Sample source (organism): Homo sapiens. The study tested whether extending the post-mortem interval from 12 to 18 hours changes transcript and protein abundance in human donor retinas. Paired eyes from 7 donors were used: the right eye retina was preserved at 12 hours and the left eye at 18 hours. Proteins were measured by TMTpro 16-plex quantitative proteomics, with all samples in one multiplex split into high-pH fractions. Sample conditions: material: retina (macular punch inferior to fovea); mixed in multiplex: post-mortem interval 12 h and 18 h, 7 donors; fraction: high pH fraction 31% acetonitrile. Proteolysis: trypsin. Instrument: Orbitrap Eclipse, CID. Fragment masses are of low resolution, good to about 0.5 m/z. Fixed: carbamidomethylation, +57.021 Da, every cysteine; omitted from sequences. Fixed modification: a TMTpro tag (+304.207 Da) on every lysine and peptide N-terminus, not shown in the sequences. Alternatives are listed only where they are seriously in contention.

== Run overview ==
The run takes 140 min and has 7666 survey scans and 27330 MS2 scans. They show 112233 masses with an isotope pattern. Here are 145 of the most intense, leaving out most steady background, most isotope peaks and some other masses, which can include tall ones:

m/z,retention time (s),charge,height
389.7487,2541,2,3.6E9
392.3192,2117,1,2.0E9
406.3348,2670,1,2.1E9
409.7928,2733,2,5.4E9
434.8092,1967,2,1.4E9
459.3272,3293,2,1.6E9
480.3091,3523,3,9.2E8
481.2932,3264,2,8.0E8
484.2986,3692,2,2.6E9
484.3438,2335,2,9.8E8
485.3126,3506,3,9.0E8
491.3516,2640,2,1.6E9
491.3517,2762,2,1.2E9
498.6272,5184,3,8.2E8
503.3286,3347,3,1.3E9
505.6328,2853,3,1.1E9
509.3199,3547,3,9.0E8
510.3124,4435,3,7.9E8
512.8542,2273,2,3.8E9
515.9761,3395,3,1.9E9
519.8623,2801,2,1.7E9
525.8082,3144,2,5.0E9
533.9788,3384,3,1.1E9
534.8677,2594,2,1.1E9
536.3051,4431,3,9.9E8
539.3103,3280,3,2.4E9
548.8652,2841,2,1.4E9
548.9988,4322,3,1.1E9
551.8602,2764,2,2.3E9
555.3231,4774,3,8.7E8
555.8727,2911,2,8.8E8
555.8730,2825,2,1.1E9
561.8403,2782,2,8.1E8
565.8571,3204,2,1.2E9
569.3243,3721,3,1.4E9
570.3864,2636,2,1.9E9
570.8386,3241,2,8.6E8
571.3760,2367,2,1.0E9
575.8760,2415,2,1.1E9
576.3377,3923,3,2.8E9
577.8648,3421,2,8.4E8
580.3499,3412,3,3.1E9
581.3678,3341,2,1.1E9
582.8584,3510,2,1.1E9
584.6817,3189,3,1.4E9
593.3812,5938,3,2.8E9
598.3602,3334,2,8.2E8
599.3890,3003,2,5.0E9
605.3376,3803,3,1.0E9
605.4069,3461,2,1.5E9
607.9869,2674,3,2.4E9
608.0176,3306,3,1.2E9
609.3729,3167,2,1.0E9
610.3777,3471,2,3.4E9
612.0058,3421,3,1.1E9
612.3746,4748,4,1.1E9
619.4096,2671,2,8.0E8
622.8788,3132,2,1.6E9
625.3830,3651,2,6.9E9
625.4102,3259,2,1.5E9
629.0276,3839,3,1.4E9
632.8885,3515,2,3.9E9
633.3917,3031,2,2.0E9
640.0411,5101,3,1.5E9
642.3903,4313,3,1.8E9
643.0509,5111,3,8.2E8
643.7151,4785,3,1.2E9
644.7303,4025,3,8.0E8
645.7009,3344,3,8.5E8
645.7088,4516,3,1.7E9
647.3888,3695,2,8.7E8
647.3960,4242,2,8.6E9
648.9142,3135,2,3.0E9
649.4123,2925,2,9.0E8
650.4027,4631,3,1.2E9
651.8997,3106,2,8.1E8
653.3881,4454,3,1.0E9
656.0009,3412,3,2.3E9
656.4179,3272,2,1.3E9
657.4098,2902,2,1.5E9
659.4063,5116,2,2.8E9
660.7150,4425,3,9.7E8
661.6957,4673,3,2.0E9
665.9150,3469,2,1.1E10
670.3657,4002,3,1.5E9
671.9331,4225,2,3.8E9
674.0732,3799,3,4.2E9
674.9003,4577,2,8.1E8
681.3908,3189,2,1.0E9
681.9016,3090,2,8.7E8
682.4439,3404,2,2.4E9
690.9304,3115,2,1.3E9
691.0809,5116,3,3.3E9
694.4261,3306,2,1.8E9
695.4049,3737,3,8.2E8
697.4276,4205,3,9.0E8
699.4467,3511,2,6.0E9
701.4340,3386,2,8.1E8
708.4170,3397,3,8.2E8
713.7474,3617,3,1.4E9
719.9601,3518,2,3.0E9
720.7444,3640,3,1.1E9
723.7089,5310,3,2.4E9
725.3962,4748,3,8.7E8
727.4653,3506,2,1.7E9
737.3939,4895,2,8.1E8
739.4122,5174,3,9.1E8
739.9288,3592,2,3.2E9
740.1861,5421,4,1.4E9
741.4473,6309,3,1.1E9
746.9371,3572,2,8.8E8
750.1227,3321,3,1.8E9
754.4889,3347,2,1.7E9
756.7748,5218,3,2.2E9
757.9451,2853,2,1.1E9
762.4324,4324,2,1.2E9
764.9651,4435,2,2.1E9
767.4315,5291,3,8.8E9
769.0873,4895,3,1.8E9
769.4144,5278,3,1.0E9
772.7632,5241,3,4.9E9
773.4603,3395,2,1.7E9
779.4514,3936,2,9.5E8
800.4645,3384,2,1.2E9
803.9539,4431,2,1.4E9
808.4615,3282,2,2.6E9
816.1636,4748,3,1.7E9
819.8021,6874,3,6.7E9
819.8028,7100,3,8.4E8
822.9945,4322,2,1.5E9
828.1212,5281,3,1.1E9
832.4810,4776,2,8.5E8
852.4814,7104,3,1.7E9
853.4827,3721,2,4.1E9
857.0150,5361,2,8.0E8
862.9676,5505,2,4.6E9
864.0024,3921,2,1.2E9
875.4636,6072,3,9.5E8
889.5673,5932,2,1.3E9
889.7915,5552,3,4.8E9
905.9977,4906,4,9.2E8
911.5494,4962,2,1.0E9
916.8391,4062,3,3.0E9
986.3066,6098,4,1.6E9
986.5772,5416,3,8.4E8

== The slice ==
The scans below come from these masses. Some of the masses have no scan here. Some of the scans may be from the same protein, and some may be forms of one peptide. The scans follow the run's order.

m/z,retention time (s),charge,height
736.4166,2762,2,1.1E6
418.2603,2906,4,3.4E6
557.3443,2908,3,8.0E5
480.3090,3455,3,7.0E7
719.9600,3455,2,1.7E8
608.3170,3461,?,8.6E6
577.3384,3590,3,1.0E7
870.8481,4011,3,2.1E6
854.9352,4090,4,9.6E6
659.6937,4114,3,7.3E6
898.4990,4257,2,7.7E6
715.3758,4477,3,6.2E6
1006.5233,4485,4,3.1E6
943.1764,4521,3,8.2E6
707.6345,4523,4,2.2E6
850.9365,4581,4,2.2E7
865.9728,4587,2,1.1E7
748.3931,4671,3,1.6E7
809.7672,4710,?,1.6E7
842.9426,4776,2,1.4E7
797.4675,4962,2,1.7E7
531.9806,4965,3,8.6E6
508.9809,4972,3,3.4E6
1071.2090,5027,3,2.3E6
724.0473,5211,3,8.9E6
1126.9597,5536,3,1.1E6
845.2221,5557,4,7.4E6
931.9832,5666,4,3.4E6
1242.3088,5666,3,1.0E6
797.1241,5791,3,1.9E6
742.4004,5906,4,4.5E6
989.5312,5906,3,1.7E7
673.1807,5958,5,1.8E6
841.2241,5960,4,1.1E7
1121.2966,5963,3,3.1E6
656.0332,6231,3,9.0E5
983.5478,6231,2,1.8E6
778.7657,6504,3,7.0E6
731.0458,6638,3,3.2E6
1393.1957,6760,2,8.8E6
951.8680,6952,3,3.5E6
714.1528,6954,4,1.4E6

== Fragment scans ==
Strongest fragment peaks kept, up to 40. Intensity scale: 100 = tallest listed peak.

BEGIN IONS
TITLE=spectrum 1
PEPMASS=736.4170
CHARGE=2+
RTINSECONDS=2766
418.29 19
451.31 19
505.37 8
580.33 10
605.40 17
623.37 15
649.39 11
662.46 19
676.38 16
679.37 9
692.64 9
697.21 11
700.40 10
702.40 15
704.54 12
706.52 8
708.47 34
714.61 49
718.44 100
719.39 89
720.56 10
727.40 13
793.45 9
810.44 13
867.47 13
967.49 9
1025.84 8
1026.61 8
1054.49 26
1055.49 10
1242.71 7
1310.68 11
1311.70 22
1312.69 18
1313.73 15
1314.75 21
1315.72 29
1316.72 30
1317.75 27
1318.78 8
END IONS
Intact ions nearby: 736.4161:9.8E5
Explained peaks: {"b1": 418.29, "y1": 451.31, "y3": 605.40, "y4": 662.46, "b3": 679.37, "precursor-H2O²⁺": 727.40, "y5": 793.45, "b4": 810.44, "b5": 867.47, "y7": 1054.49, "y7 M+1": 1055.49}
Proposed sequence: LCTMGPGK
Posterior probability: 0.90

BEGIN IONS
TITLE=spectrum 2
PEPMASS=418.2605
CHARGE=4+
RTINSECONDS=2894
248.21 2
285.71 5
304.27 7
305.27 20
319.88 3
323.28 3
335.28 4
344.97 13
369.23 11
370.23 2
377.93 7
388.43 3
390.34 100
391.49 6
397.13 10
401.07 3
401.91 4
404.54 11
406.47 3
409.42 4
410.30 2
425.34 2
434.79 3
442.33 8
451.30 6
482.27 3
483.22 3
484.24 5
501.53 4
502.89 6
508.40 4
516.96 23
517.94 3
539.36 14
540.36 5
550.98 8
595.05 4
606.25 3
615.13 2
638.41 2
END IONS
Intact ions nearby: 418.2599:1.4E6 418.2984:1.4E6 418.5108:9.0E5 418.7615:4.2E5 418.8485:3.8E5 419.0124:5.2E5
Explained peaks: {"b6³⁺": 344.97, "y3": 369.23, "y3 M+1": 370.23, "b8³⁺": 397.13, "b1": 442.33, "y4": 482.27, "b6²⁺": 516.96, "y5": 539.36, "y5 M+1": 540.36, "y6": 638.41}
Proposed sequence: HQVLLHVGLPPR
Posterior probability: 0.99

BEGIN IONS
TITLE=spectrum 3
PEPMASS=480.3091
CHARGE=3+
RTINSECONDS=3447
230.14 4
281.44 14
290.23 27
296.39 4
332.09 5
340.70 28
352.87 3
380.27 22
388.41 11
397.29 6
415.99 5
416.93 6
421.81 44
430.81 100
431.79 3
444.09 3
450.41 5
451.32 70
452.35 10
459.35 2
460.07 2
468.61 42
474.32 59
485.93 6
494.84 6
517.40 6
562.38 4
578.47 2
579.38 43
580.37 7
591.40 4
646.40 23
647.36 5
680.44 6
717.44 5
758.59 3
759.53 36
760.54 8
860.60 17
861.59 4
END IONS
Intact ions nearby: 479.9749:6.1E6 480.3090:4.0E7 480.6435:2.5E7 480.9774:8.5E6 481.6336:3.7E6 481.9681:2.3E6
Explained peaks: {"y2²⁺": 290.23, "y3²⁺": 340.70, "b4²⁺": 380.27, "y4-H2O²⁺": 388.41, "y4²⁺": 397.29, "b5-H2O²⁺": 421.81, "b5²⁺": 430.81, "y1": 451.32, "y1 M+1": 452.35, "precursor-H2O³⁺": 474.32, "b6-H2O²⁺": 485.93, "b6²⁺": 494.84, "b2": 517.40, "y2-NH3": 562.38, "y2": 579.38, "y2 M+1": 580.37, "b3": 646.40, "b3 M+1": 647.36, "y3": 680.44, "b4": 759.53, "b4 M+1": 760.54, "b5": 860.60, "b5 M+1": 861.59}
Proposed sequence: LVELTQK
Posterior probability: 0.99

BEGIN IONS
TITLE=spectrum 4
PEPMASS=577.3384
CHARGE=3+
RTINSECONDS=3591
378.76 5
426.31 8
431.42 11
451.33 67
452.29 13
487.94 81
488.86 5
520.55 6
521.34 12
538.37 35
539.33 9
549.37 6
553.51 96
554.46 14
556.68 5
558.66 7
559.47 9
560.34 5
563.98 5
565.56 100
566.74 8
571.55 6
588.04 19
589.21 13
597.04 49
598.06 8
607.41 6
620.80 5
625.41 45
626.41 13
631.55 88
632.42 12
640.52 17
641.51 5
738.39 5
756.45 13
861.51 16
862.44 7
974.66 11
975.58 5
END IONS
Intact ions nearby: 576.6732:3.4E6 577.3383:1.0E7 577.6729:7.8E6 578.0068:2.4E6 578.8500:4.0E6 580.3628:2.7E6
Explained peaks: {"y4²⁺": 378.76, "y5-H2O²⁺": 426.31, "b6²⁺": 431.42, "y1": 451.33, "y1 M+1": 452.29, "b7²⁺": 487.94, "y2-NH3": 521.34, "y2": 538.37, "y2 M+1": 539.33, "b8²⁺": 553.51, "b9-H2O²⁺": 588.04, "b9²⁺": 597.04, "y3": 625.41, "y3 M+1": 626.41, "b10-H2O²⁺": 631.55, "b10²⁺": 640.52, "y4-H2O": 738.39, "y4": 756.45, "b6": 861.51, "b6 M+1": 862.44, "b7": 974.66, "b7 M+1": 975.58}
Proposed sequence: LVASGELMSSK
Posterior probability: 0.99

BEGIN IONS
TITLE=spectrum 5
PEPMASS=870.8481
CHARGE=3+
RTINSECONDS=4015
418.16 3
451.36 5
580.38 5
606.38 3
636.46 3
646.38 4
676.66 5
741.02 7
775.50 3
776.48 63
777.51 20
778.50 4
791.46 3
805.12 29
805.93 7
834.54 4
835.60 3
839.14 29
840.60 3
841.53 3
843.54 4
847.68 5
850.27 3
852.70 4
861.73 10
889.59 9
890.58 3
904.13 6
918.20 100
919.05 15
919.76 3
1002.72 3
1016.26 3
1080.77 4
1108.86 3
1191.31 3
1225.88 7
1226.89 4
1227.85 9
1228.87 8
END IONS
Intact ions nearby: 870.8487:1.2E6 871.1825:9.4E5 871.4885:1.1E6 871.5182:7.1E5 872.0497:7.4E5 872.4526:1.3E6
Explained peaks: {"y1": 451.36, "y2": 580.38, "b8²⁺": 741.02, "y4": 776.48, "y4 M+1": 777.51, "b9²⁺": 805.12, "b2": 834.54, "y12²⁺": 840.60, "b10²⁺": 861.73, "y5": 889.59, "y5 M+1": 890.58, "b11²⁺": 918.20, "y6": 1002.72, "b13²⁺": 1016.26, "b14²⁺": 1080.77}
Proposed sequence: PKPFGSEEQLLPVEK
Posterior probability: 0.99

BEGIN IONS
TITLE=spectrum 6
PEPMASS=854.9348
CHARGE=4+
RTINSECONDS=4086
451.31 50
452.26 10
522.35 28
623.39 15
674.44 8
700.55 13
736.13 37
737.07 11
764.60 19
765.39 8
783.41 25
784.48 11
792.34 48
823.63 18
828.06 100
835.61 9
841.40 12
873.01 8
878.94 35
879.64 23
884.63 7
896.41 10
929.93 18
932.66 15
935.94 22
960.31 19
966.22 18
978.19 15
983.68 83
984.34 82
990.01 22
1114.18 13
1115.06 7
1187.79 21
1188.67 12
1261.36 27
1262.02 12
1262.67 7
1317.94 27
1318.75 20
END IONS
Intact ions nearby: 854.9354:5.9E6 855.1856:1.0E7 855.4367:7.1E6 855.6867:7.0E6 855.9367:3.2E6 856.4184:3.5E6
Explained peaks: {"y1": 451.31, "y1 M+1": 452.26, "y2": 522.35, "y3": 623.39, "b11²⁺": 700.55, "b12²⁺": 736.13, "b13²⁺": 764.60, "y4": 783.41, "y4 M+1": 784.48, "y5": 896.41, "b17²⁺": 978.19, "b20²⁺": 1114.18, "b21²⁺": 1187.79, "b22²⁺": 1261.36, "b23²⁺": 1317.94, "y8": 1318.75}
Proposed sequence: HTGPGILSM[Oxidation]ANAGPNTN[Deamidated]GSQFFICTAK
Posterior probability: 0.70
Other possibilities: HTGPGILSM[Oxidation]ANAGPN[Deamidated]TNGSQFFICTAK - 0.10; HTGPGILSM[Oxidation]AN[Deamidated]AGPNTNGSQFFICTAK - 0.05

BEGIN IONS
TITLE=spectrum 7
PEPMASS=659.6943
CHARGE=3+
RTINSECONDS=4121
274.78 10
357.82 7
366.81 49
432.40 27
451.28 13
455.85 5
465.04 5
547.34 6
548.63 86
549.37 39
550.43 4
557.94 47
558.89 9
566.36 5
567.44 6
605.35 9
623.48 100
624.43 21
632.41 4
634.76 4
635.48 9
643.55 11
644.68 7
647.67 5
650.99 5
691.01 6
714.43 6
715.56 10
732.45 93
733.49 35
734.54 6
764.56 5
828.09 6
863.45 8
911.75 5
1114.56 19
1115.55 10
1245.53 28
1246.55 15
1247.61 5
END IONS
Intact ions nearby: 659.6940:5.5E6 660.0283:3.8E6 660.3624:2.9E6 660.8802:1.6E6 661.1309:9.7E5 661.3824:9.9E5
Explained peaks: {"y2²⁺": 274.78, "y4²⁺": 366.81, "y5²⁺": 432.40, "y1": 451.28, "b2-H2O": 547.34, "b7-H2O²⁺": 548.63, "b7²⁺": 557.94, "b8²⁺": 623.48, "y3": 635.48, "y4-H2O": 714.43, "b10²⁺": 715.56, "y4": 732.45, "y4 M+1": 733.49, "y5": 863.45, "b7": 1114.56, "b7 M+1": 1115.55, "b8": 1245.53, "b8 M+1": 1246.55}
Proposed sequence: IM[Oxidation]N[Deamidated]TFSVMPSPK
Posterior probability: 0.80

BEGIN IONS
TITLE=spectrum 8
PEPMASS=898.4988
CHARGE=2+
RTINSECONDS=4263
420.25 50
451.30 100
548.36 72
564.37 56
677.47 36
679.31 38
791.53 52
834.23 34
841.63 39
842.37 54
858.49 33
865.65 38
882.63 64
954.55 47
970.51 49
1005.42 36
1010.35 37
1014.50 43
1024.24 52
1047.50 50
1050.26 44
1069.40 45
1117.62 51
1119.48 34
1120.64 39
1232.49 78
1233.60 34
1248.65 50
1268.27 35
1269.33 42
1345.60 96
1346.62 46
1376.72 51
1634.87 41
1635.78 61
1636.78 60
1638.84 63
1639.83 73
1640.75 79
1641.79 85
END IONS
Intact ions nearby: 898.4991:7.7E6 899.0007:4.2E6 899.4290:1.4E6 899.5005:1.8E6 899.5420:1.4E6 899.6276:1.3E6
Explained peaks: {"b1": 420.25, "y1": 451.30, "b2": 548.36, "y2": 564.37, "y3": 677.47, "b3": 679.31, "y4": 791.53, "b4": 842.37, "y5": 954.55, "b5": 1005.42, "y6": 1117.62, "b6": 1119.48, "b7": 1232.49, "b7 M+1": 1233.60, "y7": 1248.65, "b8": 1345.60, "b8 M+1": 1346.62, "y8": 1376.72}
Proposed sequence: DQMYYNLLK
Posterior probability: 0.99

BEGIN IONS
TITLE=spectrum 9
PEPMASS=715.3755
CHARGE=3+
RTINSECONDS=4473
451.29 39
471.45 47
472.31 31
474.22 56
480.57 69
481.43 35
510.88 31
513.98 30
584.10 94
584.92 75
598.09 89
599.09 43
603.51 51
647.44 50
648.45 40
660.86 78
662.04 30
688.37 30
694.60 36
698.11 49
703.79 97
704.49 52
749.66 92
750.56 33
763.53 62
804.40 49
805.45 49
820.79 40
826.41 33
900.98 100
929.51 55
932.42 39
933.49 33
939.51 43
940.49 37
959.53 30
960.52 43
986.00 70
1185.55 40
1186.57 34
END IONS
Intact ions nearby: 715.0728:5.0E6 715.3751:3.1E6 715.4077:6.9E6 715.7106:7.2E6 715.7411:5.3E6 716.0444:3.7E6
Explained peaks: {"y4": 474.22, "y10²⁺": 603.51, "y12²⁺": 688.37, "y7": 804.40, "b5": 826.41, "y8": 932.42, "b6": 939.51, "b15²⁺": 986.00}
Proposed sequence: M[Oxidation]FIGGLSWQTTQEGLR
Posterior probability: 0.99

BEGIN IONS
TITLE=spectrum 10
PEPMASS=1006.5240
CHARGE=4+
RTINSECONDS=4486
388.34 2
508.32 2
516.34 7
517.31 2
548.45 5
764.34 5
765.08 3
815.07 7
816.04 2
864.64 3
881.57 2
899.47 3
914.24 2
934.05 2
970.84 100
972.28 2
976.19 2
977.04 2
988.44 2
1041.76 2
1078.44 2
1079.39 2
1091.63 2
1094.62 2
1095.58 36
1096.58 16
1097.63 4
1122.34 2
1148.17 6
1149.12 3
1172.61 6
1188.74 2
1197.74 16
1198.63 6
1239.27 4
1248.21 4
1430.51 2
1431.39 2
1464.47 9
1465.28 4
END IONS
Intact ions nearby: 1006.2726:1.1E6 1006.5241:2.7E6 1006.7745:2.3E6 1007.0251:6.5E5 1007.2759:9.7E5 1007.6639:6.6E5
Explained peaks: {"y2": 508.32, "y8²⁺": 548.45, "y11²⁺": 864.64, "y6": 899.47, "b18²⁺": 1091.63, "y8": 1095.58, "y8 M+1": 1096.58, "b19²⁺": 1148.17, "b20²⁺": 1197.74, "b21-H2O²⁺": 1239.27, "b21²⁺": 1248.21, "b22²⁺": 1464.47}
Proposed sequence: FFTTGSDSESESSLSGEELVTKPVGGNYGK isolated at M+1
Posterior probability: 0.90

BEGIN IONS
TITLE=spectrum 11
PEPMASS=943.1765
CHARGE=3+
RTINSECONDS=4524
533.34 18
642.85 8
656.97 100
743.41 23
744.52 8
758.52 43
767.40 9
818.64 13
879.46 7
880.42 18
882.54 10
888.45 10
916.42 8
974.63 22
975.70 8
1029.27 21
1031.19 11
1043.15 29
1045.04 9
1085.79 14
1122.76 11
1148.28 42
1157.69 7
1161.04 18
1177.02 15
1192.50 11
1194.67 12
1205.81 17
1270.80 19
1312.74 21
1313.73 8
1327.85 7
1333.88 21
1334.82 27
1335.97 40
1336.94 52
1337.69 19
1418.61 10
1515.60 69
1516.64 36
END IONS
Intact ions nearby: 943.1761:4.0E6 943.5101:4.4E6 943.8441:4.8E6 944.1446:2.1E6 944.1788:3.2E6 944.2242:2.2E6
Explained peaks: {"b2": 533.34, "b6²⁺": 656.97, "y6": 743.41, "y6 M+1": 744.52, "y13²⁺": 758.52, "b4": 767.40, "b9²⁺": 818.64, "b5": 880.42, "y14²⁺": 974.63, "y15²⁺": 1031.19, "b13²⁺": 1043.15, "y17²⁺": 1148.28, "y10": 1192.50, "y18²⁺": 1205.81, "b17²⁺": 1270.80, "b6": 1312.74, "b6 M+1": 1313.73, "y12": 1418.61, "y13": 1515.60, "y13 M+1": 1516.64}
Proposed sequence: LDSFIKPPECSSDVNLELR
Posterior probability: 0.99

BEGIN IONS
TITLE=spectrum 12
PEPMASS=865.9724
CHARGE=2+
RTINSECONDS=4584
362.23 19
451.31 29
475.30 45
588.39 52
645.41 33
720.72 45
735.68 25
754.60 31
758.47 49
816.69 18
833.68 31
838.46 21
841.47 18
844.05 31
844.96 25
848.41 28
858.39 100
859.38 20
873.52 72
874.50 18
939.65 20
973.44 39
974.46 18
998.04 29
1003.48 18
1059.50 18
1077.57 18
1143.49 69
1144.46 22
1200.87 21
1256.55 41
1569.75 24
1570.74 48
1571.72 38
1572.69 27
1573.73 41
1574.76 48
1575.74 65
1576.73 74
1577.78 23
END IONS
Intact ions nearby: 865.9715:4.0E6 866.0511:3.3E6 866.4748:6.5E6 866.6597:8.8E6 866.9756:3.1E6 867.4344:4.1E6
Explained peaks: {"b1": 362.23, "b2": 475.30, "b3": 588.39, "b4": 645.41, "b5": 758.47, "y7-NH3": 841.47, "y7": 858.39, "y7 M+1": 859.38, "b6": 873.52, "b6 M+1": 874.50, "y8": 973.44, "y8 M+1": 974.46, "b8-H2O": 1059.50, "b8": 1077.57, "y10": 1143.49, "y10 M+1": 1144.46, "y11": 1256.55}
Proposed sequence: GLLGIDGFTNYTR
Posterior probability: 0.99

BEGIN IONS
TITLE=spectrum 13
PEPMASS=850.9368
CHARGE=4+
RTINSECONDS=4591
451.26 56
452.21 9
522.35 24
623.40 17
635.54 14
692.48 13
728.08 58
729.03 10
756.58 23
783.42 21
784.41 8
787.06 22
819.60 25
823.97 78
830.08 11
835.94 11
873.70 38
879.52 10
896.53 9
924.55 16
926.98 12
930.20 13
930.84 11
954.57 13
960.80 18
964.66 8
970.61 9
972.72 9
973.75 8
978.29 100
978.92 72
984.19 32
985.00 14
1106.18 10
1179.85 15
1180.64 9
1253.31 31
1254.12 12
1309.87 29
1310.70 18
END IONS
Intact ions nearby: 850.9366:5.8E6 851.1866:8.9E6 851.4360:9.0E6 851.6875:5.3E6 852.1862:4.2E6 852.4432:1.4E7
Explained peaks: {"y1": 451.26, "y1 M+1": 452.21, "y2": 522.35, "y3": 623.40, "b10²⁺": 635.54, "b11²⁺": 692.48, "b12²⁺": 728.08, "b13²⁺": 756.58, "y4": 783.42, "y4 M+1": 784.41, "y5-NH3": 879.52, "y5": 896.53, "b20²⁺": 1106.18, "b21²⁺": 1179.85, "b22²⁺": 1253.31, "b23²⁺": 1309.87}
Proposed sequence: HTGPGILSMANAGPNTN[Deamidated]GSQFFICTAK
Posterior probability: 0.70
Other possibilities: HTGPGILSMANAGPN[Deamidated]TNGSQFFICTAK - 0.10

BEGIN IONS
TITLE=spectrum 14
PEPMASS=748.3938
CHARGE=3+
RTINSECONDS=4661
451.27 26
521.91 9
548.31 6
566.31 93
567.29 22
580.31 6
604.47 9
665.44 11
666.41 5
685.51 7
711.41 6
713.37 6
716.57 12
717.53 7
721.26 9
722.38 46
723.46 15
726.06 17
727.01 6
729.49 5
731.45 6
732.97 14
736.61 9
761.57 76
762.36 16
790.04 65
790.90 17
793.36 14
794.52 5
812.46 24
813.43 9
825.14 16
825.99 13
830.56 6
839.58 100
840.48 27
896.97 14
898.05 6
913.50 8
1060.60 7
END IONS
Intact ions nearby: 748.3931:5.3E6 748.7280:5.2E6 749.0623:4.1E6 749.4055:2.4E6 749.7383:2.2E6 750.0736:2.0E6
Explained peaks: {"y1": 451.27, "b7-H2O²⁺": 521.91, "y2 or b3": 566.31, "b8²⁺": 604.47, "y3": 665.44, "y3 M+1": 666.41, "b4": 713.37, "y10²⁺": 716.57, "y4": 722.38, "y4 M+1": 723.46, "b10²⁺": 726.06, "b11²⁺": 761.57, "b12²⁺": 790.04, "y5": 793.36, "y5 M+1": 794.52, "b5": 812.46, "b5 M+1": 813.43, "y12²⁺ or b13²⁺": 839.58, "b14²⁺": 896.97, "b6": 913.50, "b7": 1060.60}
Proposed sequence: GFGFVTFM[Oxidation]DQAGVDK
Posterior probability: 0.99

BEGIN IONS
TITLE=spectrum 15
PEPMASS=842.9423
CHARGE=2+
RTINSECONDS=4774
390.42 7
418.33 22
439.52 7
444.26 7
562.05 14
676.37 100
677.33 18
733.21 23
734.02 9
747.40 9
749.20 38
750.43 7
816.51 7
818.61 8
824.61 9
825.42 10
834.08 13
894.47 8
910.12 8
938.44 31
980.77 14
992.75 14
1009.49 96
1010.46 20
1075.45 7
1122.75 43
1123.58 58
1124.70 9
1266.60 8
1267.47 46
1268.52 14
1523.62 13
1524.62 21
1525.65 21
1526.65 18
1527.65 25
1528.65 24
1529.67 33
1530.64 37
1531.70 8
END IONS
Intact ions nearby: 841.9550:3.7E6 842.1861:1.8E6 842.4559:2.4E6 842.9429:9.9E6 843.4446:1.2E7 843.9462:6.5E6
Explained peaks: {"a1": 390.42, "b1": 418.33, "y5": 676.37, "y5 M+1": 677.33, "b4": 747.40, "precursor-H2O²⁺": 834.08, "b5": 894.47, "y7": 938.44, "b6": 1009.49, "b6 M+1": 1010.46, "b8": 1266.60, "y10": 1267.47, "y10 M+1": 1268.52}
Proposed sequence: ISNQFDWALMR
Posterior probability: 0.99

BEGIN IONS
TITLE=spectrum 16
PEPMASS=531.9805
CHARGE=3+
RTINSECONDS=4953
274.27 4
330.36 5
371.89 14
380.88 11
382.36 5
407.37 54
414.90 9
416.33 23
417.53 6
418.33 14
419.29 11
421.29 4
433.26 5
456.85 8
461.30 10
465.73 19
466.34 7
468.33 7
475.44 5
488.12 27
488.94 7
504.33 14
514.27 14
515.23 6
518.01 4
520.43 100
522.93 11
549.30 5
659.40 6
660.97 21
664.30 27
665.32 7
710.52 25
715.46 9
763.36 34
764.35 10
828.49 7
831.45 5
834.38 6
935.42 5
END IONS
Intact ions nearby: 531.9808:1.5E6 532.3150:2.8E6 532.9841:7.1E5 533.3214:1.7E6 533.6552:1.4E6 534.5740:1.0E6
Explained peaks: {"y2": 274.27, "b4²⁺": 380.88, "y6²⁺": 382.36, "b5-H2O²⁺": 407.37, "b5²⁺": 416.33, "b1": 418.33, "y3": 421.29, "b6-H2O²⁺": 456.85, "b6²⁺": 465.73, "y8²⁺": 468.33, "b7-H2O²⁺ or b2-NH3": 514.27, "y4": 549.30, "b3": 659.40, "b9²⁺": 660.97, "y5": 664.30, "y5 M+1": 665.32, "b10²⁺": 710.52, "y6": 763.36, "y6 M+1": 764.35, "b5": 831.45, "y7": 834.38, "y8": 935.42}
Proposed sequence: IIQTAVDQFVR
Posterior probability: 0.99

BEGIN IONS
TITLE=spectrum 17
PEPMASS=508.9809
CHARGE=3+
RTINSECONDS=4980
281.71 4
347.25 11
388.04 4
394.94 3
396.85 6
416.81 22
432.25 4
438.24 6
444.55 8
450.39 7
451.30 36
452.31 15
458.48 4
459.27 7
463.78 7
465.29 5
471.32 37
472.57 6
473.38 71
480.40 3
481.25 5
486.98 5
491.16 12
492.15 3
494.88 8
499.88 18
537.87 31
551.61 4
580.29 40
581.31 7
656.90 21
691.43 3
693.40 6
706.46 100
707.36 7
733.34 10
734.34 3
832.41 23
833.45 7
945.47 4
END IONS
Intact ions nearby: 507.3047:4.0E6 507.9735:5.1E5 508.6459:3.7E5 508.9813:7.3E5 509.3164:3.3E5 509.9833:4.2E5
Explained peaks: {"y3²⁺": 347.25, "y4²⁺": 396.85, "b4²⁺": 416.81, "y1": 451.30, "y1 M+1": 452.31, "b5²⁺": 473.38, "b1": 491.16, "b1 M+1": 492.15, "b6²⁺": 537.87, "y2": 580.29, "y2 M+1": 581.31, "y3": 693.40, "b3": 733.34, "b3 M+1": 734.34, "b4": 832.41, "b4 M+1": 833.45, "b5": 945.47}
Proposed sequence: WLEVLEK
Posterior probability: 0.85
Other possibilities: PTVMVLEK - 0.05; LWDLLEK - 0.05

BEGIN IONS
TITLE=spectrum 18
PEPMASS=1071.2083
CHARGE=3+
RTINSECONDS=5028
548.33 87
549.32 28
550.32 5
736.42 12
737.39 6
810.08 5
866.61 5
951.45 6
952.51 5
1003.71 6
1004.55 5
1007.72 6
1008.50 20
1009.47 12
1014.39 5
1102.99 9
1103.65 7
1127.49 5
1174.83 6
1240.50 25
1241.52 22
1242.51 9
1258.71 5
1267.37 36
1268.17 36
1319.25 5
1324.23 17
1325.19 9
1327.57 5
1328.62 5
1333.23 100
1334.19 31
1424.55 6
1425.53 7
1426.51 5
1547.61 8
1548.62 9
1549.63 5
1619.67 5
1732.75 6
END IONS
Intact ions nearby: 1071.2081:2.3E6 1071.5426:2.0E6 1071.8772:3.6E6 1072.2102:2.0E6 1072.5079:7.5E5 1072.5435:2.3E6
Explained peaks: {"y2": 548.33, "y2 M+1": 549.32, "y4": 736.42, "y4 M+1": 737.39, "b12²⁺": 810.08, "b13²⁺": 866.61, "y6": 951.45, "y6 M+1": 952.51, "b15²⁺": 1003.71, "y7": 1008.50, "y7 M+1": 1009.47, "b6": 1014.39, "b17²⁺": 1102.99, "b7": 1127.49, "b8": 1240.50, "b8 M+1": 1241.52, "b21²⁺": 1267.37, "b9": 1327.57, "b9 M+1": 1328.62, "b11": 1547.61, "b11 M+1": 1548.62}
Proposed sequence: SQM[Oxidation]ESMLISGYALNCVVGSQGMPK
Posterior probability: 0.55
Other possibilities: SQMESM[Oxidation]LISGYALNCVVGSQGMPK - 0.35

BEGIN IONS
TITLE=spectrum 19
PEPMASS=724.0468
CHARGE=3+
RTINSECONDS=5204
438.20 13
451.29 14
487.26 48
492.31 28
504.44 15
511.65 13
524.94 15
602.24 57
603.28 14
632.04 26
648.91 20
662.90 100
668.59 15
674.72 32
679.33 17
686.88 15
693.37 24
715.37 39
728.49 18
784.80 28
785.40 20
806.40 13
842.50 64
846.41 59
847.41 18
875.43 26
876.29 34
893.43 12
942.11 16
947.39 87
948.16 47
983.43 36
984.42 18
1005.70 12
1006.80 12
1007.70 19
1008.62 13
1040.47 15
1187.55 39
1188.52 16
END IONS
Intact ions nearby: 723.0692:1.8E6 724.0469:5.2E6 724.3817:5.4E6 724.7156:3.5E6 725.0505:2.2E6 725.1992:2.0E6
Explained peaks: {"y5": 487.26, "y9²⁺": 492.31, "y6": 602.24, "y6 M+1": 603.28, "b9²⁺": 662.90, "b4": 693.37, "y7": 715.37, "b10²⁺": 728.49, "b11²⁺": 784.80, "b5": 806.40, "b12²⁺": 842.50, "y8": 846.41, "y8 M+1": 847.41, "b6-H2O": 875.43, "y16²⁺": 876.29, "b6": 893.43, "b15²⁺": 942.11, "y9": 983.43, "y9 M+1": 984.42, "b7": 1040.47, "b8": 1187.55, "b8 M+1": 1188.52}
Proposed sequence: DTTALSFFHMLN[Deamidated]GAALR
Posterior probability: 0.99

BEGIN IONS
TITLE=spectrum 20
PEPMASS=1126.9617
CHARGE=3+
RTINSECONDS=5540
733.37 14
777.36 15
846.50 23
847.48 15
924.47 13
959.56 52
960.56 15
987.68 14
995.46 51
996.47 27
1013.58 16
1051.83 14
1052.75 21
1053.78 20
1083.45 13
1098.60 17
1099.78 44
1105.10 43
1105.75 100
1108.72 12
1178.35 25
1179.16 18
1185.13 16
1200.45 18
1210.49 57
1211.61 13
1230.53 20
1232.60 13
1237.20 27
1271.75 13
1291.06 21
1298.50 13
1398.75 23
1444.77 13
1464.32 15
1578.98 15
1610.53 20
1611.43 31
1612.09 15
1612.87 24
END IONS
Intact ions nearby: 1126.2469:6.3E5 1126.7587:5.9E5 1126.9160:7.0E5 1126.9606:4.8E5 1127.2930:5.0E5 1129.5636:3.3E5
Explained peaks: {"b4": 733.37, "b5": 846.50, "b5 M+1": 847.48, "b6": 959.56, "b6 M+1": 960.56, "b12²⁺": 987.68, "y15²⁺": 1210.49, "b17²⁺": 1291.06, "y19²⁺": 1444.77, "b20²⁺": 1464.32}
Proposed sequence: SVLELIPELNEKEEAYNSLM[Oxidation]K isolated at M+1
Posterior probability: 0.70

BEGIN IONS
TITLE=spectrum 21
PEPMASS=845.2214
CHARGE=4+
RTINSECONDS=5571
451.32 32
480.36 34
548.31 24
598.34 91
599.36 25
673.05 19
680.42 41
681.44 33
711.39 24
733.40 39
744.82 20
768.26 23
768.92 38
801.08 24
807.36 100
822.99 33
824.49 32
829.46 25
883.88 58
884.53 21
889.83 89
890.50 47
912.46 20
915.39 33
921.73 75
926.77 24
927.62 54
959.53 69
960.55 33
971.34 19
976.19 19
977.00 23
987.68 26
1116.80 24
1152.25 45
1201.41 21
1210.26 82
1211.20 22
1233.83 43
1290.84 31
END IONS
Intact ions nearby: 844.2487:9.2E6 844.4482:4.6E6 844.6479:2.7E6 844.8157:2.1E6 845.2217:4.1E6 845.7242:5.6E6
Explained peaks: {"y1": 451.32, "y2": 598.34, "y2 M+1": 599.36, "y3": 711.39, "b4": 733.40, "y15³⁺": 807.36, "y5": 912.46, "b6": 959.53, "b6 M+1": 960.55, "b12²⁺": 987.68, "b14²⁺": 1116.80, "b15²⁺": 1152.25, "y15²⁺": 1210.26, "b16²⁺": 1233.83, "b17²⁺": 1290.84}
Proposed sequence: SVLELIPELNEKEEAYNSLM[Oxidation]K
Posterior probability: 0.99

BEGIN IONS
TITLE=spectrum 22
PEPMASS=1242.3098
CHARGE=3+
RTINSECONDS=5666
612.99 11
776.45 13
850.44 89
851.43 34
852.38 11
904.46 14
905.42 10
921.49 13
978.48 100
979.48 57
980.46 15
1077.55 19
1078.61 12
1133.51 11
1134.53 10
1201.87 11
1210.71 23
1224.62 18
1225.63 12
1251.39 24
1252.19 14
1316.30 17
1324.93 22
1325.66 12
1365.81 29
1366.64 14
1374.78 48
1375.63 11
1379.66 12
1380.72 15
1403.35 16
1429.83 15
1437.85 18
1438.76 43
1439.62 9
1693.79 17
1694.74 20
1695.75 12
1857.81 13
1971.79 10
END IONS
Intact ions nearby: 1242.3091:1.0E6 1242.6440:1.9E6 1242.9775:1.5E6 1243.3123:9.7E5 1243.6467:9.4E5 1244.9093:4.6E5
Explained peaks: {"y10²⁺": 612.99, "b4": 776.45, "y6": 850.44, "y6 M+1": 851.43, "b5": 904.46, "y7": 921.49, "y8": 978.48, "y8 M+1": 979.48, "y9": 1077.55, "y9 M+1": 1078.61, "b7": 1133.51, "b18²⁺": 1201.87, "y10": 1224.62, "y10 M+1": 1225.63, "b19²⁺": 1251.39, "b20²⁺": 1324.93, "b9": 1379.66, "y12": 1437.85, "b12": 1693.79, "b12 M+1": 1694.74}
Proposed sequence: FNPIQTQVFNTVYNSDDNVFVGAPTGSGK
Posterior probability: 0.90

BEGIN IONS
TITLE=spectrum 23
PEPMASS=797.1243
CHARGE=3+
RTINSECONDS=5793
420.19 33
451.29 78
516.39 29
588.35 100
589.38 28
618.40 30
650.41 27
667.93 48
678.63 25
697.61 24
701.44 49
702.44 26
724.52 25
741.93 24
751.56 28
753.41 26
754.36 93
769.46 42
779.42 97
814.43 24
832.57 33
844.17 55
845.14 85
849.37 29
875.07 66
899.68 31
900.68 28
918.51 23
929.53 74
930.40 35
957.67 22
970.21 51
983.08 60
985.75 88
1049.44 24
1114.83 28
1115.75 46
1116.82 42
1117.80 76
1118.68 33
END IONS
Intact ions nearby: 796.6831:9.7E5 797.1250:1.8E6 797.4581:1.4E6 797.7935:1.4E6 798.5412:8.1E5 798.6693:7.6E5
Explained peaks: {"b1": 420.19, "y1": 451.29, "b8-H2O²⁺": 516.39, "y2": 588.35, "y2 M+1": 589.38, "b10²⁺": 618.40, "b11²⁺": 667.93, "y3": 701.44, "y3 M+1": 702.44, "b12²⁺": 724.52, "b13-H2O²⁺": 779.42, "y4": 814.43, "b14²⁺": 845.14, "b6": 849.37, "y14²⁺": 899.68, "b7-H2O": 918.51, "b16²⁺": 970.21, "y16²⁺": 985.75, "b8": 1049.44}
Proposed sequence: N[Deamidated]GDGSLSIGEVLQLLHK
Posterior probability: 0.90

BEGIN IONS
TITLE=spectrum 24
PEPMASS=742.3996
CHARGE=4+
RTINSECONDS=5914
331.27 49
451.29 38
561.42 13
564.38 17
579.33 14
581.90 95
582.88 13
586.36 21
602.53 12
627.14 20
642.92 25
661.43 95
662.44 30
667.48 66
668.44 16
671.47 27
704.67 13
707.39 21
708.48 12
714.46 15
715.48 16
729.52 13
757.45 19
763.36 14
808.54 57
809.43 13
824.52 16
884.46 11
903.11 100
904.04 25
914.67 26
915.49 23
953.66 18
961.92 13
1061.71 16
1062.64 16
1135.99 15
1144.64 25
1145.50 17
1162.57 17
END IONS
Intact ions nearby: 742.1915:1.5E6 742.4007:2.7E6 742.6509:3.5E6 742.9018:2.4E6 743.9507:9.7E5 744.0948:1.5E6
Explained peaks: {"y3²⁺": 331.27, "y1": 451.29, "y7²⁺": 561.42, "y2": 564.38, "b7²⁺": 581.90, "y3": 661.43, "y3 M+1": 662.44, "y9²⁺": 667.48, "b10-H2O²⁺": 715.48, "b4-H2O": 729.52, "y4": 808.54, "y4 M+1": 809.43, "y13²⁺": 903.11, "b13-H2O²⁺": 914.67, "y14²⁺": 953.66, "b6": 1061.71, "b7-H2O or b17-H2O²⁺": 1144.64, "b7": 1162.57}
Proposed sequence: LEVTWQTPSTWPDPESFPLK
Posterior probability: 0.90

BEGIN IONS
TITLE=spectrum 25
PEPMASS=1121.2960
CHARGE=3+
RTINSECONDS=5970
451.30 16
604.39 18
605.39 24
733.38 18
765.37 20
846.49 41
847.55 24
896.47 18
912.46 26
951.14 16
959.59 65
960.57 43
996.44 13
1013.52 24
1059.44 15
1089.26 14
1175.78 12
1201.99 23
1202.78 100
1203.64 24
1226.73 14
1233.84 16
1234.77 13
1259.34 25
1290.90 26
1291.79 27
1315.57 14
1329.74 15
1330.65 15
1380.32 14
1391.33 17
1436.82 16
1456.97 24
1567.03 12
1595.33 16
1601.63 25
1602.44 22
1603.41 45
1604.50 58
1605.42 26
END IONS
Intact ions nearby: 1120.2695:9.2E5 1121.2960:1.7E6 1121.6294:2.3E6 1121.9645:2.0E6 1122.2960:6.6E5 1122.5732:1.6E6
Against scan 21, the neutral mass is about 15.99 Da lighter. Recurring here: that scan's b4, b6, b16²⁺, b17²⁺ and y1. Moved by the same mass, divided by the ion's charge: scan 21's y5 to 896.47, y15²⁺ to 1201.99.
Explained peaks: {"y1": 451.30, "b3": 604.39, "b4": 733.38, "y4-NH3": 765.37, "b5": 846.49, "b5 M+1": 847.55, "y5": 896.47, "b6": 959.59, "b6 M+1": 960.57, "y6": 1059.44, "y13²⁺": 1089.26, "y15²⁺": 1201.99, "b16²⁺": 1233.84, "b17²⁺": 1290.90, "y17²⁺": 1315.57}
Proposed sequence: SVLELIPELNEKEEAYNSLMK
Posterior probability: 0.99

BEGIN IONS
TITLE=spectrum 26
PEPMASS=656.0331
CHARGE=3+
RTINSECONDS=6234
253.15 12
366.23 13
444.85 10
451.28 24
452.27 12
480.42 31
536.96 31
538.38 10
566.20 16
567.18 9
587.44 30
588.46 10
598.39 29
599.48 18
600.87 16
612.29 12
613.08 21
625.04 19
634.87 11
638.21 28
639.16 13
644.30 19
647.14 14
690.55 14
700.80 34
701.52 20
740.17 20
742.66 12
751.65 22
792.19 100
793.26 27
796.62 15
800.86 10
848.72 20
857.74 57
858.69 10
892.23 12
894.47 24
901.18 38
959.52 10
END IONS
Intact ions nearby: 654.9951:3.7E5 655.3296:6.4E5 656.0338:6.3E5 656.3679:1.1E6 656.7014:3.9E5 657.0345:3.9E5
Explained peaks: {"y2": 253.15, "y3": 366.23, "b6²⁺": 480.42, "b7²⁺": 536.96, "y5": 566.20, "b8²⁺": 587.44, "b9²⁺": 644.30, "b10²⁺": 700.80, "b11²⁺": 751.65, "b12-H2O²⁺": 792.19, "b12²⁺": 800.86, "b13²⁺": 857.74, "y8": 894.47, "b14²⁺": 901.18, "b6": 959.52}
Proposed sequence: LQNLDALTNLTVLSM[Oxidation]
Posterior probability: 0.90

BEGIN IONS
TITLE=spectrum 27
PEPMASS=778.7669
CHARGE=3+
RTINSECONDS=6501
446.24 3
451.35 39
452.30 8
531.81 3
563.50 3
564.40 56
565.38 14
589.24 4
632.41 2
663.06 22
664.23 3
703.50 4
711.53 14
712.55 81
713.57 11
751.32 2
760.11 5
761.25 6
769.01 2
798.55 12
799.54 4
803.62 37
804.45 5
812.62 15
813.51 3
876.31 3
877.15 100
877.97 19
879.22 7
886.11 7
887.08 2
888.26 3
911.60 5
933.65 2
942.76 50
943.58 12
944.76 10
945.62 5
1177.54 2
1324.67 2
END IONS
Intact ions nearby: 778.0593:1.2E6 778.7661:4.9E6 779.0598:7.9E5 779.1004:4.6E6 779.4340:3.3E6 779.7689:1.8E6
Explained peaks: {"y1": 451.35, "y1 M+1": 452.30, "b8²⁺": 531.81, "y2": 564.40, "y2 M+1": 565.38, "b9²⁺": 589.24, "b10²⁺": 663.06, "b11-H2O²⁺": 703.50, "y3": 711.53, "b11²⁺": 712.55, "b12-H2O²⁺": 760.11, "b12²⁺": 769.01, "y4": 798.55, "y4 M+1": 799.54, "b13-H2O²⁺": 803.62, "b13²⁺": 812.62, "b14-H2O²⁺": 877.15, "b14²⁺": 886.11, "y5": 911.60, "b15-H2O²⁺": 933.65, "b15²⁺": 942.76, "b9": 1177.54, "b10": 1324.67}
Proposed sequence: SEAAN[Deamidated]GNLDFVLSFLK
Posterior probability: 0.75
Other possibilities: SEAANGN[Deamidated]LDFVLSFLK - 0.15

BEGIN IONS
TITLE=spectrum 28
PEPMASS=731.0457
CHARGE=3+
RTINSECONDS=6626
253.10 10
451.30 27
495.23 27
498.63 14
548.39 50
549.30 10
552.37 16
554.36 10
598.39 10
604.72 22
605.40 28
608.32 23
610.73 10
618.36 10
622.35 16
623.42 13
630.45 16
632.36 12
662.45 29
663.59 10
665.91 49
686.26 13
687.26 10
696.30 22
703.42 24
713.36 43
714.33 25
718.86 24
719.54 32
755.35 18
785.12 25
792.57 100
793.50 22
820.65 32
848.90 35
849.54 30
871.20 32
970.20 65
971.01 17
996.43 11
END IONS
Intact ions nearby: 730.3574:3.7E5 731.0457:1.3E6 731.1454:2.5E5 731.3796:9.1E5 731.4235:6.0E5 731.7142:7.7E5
Explained peaks: {"y2": 253.10, "y4": 495.23, "b7²⁺ or y9²⁺": 548.39, "y10²⁺": 598.39, "b8²⁺": 604.72, "y5": 608.32, "b9²⁺": 662.45, "b10²⁺": 718.86, "y12²⁺": 719.54, "y6": 755.35, "b11²⁺": 792.57, "b12²⁺": 848.90, "b14²⁺": 970.20, "b6": 996.43}
Proposed sequence: MASCLEVLDLFLNQPH
Posterior probability: 0.99

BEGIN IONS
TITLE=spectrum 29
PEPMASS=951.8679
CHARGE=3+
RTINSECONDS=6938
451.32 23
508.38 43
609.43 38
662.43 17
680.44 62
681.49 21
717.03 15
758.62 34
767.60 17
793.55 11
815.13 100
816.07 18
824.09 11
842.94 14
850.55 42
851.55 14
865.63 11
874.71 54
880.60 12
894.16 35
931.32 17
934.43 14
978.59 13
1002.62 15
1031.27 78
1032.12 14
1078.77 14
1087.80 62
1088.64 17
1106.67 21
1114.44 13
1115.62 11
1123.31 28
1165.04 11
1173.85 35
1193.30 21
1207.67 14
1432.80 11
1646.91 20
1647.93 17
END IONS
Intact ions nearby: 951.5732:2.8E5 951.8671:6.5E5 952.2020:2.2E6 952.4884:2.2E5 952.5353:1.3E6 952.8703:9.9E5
Explained peaks: {"y1": 451.32, "y2": 508.38, "y3": 609.43, "y4-H2O": 662.43, "y4": 680.44, "y4 M+1": 681.49, "b11²⁺": 717.03, "b12-H2O²⁺": 758.62, "b12²⁺": 767.60, "y5": 793.55, "b13-H2O²⁺": 815.13, "b13²⁺": 824.09, "y6": 850.55, "y6 M+1": 851.55, "b14-H2O²⁺": 865.63, "b14²⁺": 874.71, "b15-H2O²⁺": 894.16, "y7": 978.59, "b7": 1002.62, "b18²⁺": 1031.27, "b19-H2O²⁺": 1078.77, "b19²⁺": 1087.80, "y9": 1106.67, "b20²⁺": 1123.31, "b21²⁺": 1173.85, "b22-H2O²⁺": 1193.30, "y10": 1207.67, "b11": 1432.80, "b13": 1646.91, "b13 M+1": 1647.93}
Proposed sequence: DLGADIILDMATLTGAQGIATGK
Posterior probability: 0.99

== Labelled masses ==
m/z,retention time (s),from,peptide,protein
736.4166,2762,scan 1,LCTMGPGK,PRKG1
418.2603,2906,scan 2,HQVLLHVGLPPR,CNTFR
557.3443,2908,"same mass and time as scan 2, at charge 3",HQVLLHVGLPPR,CNTFR
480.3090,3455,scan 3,LVELTQK,LRPPRC (or a close relative)
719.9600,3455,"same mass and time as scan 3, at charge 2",LVELTQK,LRPPRC (or a close relative)
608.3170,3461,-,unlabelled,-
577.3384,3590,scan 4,LVASGELMSSK,SNRNP200
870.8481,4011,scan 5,PKPFGSEEQLLPVEK,SNRNP200
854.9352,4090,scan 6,HTGPGILSM[Oxidation]ANAGPNTN[Deamidated]GSQFFICTAK (site uncertain),PPIA
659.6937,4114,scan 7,IM[Oxidation]N[Deamidated]TFSVMPSPK (uncertain),"TUBB2A (or a close relative), if the peptide is right"
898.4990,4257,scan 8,DQMYYNLLK,LRPPRC
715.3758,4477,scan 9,M[Oxidation]FIGGLSWQTTQEGLR,MSI1
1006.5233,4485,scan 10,FFTTGSDSESESSLSGEELVTKPVGGNYGK isolated at M+1,EIF3CL (or a close relative)
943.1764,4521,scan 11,LDSFIKPPECSSDVNLELR,CAMLG
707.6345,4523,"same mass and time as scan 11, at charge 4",LDSFIKPPECSSDVNLELR,CAMLG
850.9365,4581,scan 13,HTGPGILSMANAGPNTN[Deamidated]GSQFFICTAK (uncertain),"PPIA, if the peptide is right"
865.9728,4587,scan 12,GLLGIDGFTNYTR,PLCH2
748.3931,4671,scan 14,GFGFVTFM[Oxidation]DQAGVDK,MSI1
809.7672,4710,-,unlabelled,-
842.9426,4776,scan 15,ISNQFDWALMR,LRPPRC
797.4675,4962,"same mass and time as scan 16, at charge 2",IIQTAVDQFVR,AKAP12
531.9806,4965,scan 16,IIQTAVDQFVR,AKAP12
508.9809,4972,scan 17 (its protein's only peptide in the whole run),WLEVLEK,GOPC (rests on one peptide)
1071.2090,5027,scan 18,SQM[Oxidation]ESMLISGYALNCVVGSQGMPK (site uncertain),TCP1
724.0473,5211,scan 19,DTTALSFFHMLN[Deamidated]GAALR,LRPPRC
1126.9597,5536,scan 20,SVLELIPELNEKEEAYNSLM[Oxidation]K isolated at M+1 (uncertain),"LRPPRC, if the peptide is right"
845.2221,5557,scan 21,SVLELIPELNEKEEAYNSLM[Oxidation]K,LRPPRC
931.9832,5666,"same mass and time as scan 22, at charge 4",FNPIQTQVFNTVYNSDDNVFVGAPTGSGK,SNRNP200
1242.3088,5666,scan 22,FNPIQTQVFNTVYNSDDNVFVGAPTGSGK,SNRNP200
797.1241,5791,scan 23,N[Deamidated]GDGSLSIGEVLQLLHK,PLCH2
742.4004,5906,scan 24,LEVTWQTPSTWPDPESFPLK,CNTFR
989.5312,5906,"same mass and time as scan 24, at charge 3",LEVTWQTPSTWPDPESFPLK,CNTFR
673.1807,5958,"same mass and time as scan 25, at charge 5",SVLELIPELNEKEEAYNSLMK,LRPPRC
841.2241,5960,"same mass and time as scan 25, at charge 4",SVLELIPELNEKEEAYNSLMK,LRPPRC
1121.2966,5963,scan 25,SVLELIPELNEKEEAYNSLMK,LRPPRC
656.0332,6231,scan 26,LQNLDALTNLTVLSM[Oxidation],PPP1R7
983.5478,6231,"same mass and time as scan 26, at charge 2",LQNLDALTNLTVLSM[Oxidation],PPP1R7
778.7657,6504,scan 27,SEAAN[Deamidated]GNLDFVLSFLK (site uncertain),LRPPRC
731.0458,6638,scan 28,MASCLEVLDLFLNQPH,FASN
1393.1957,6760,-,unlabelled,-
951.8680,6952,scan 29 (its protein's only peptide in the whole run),DLGADIILDMATLTGAQGIATGK,NPEPL1 (rests on one peptide)
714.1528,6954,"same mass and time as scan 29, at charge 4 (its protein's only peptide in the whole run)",DLGADIILDMATLTGAQGIATGK,NPEPL1 (rests on one peptide)

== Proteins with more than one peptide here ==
- Scans 2 and 24: 2 peptides of Ciliary neurotrophic factor receptor subunit alpha (CNTFR, P26992). These scans cover residues 99-110 and 222-241 of its 372 residues.
- Scans 3, 8, 15, 19, 21, 25 and 27: 6 peptides of Leucine-rich PPR motif-containing protein, mitochondrial (LRPPRC, P42704). These scans cover residues 79-89, 514-529, 783-799, 942-948, 955-963 and 1306-1326 of its 1394 residues. 1 of the peptides could also come from a close relative. Scan 20 may belong here too.
- Scans 4, 5 and 22: 3 peptides of U5 small nuclear ribonucleoprotein 200 kDa helicase (SNRNP200, O75643). These scans cover residues 244-254, 452-466 and 1328-1356 of its 2136 residues.
- Scans 9 and 14: 2 peptides of RNA-binding protein Musashi homolog 1 (MSI1, O43347). These scans cover residues 22-37 and 62-76 of its 362 residues.
- Scans 12 and 23: 2 peptides of 1-phosphatidylinositol 4,5-bisphosphate phosphodiesterase eta-2 (PLCH2, O75038). These scans cover residues 184-200 and 298-310 of its 1416 residues.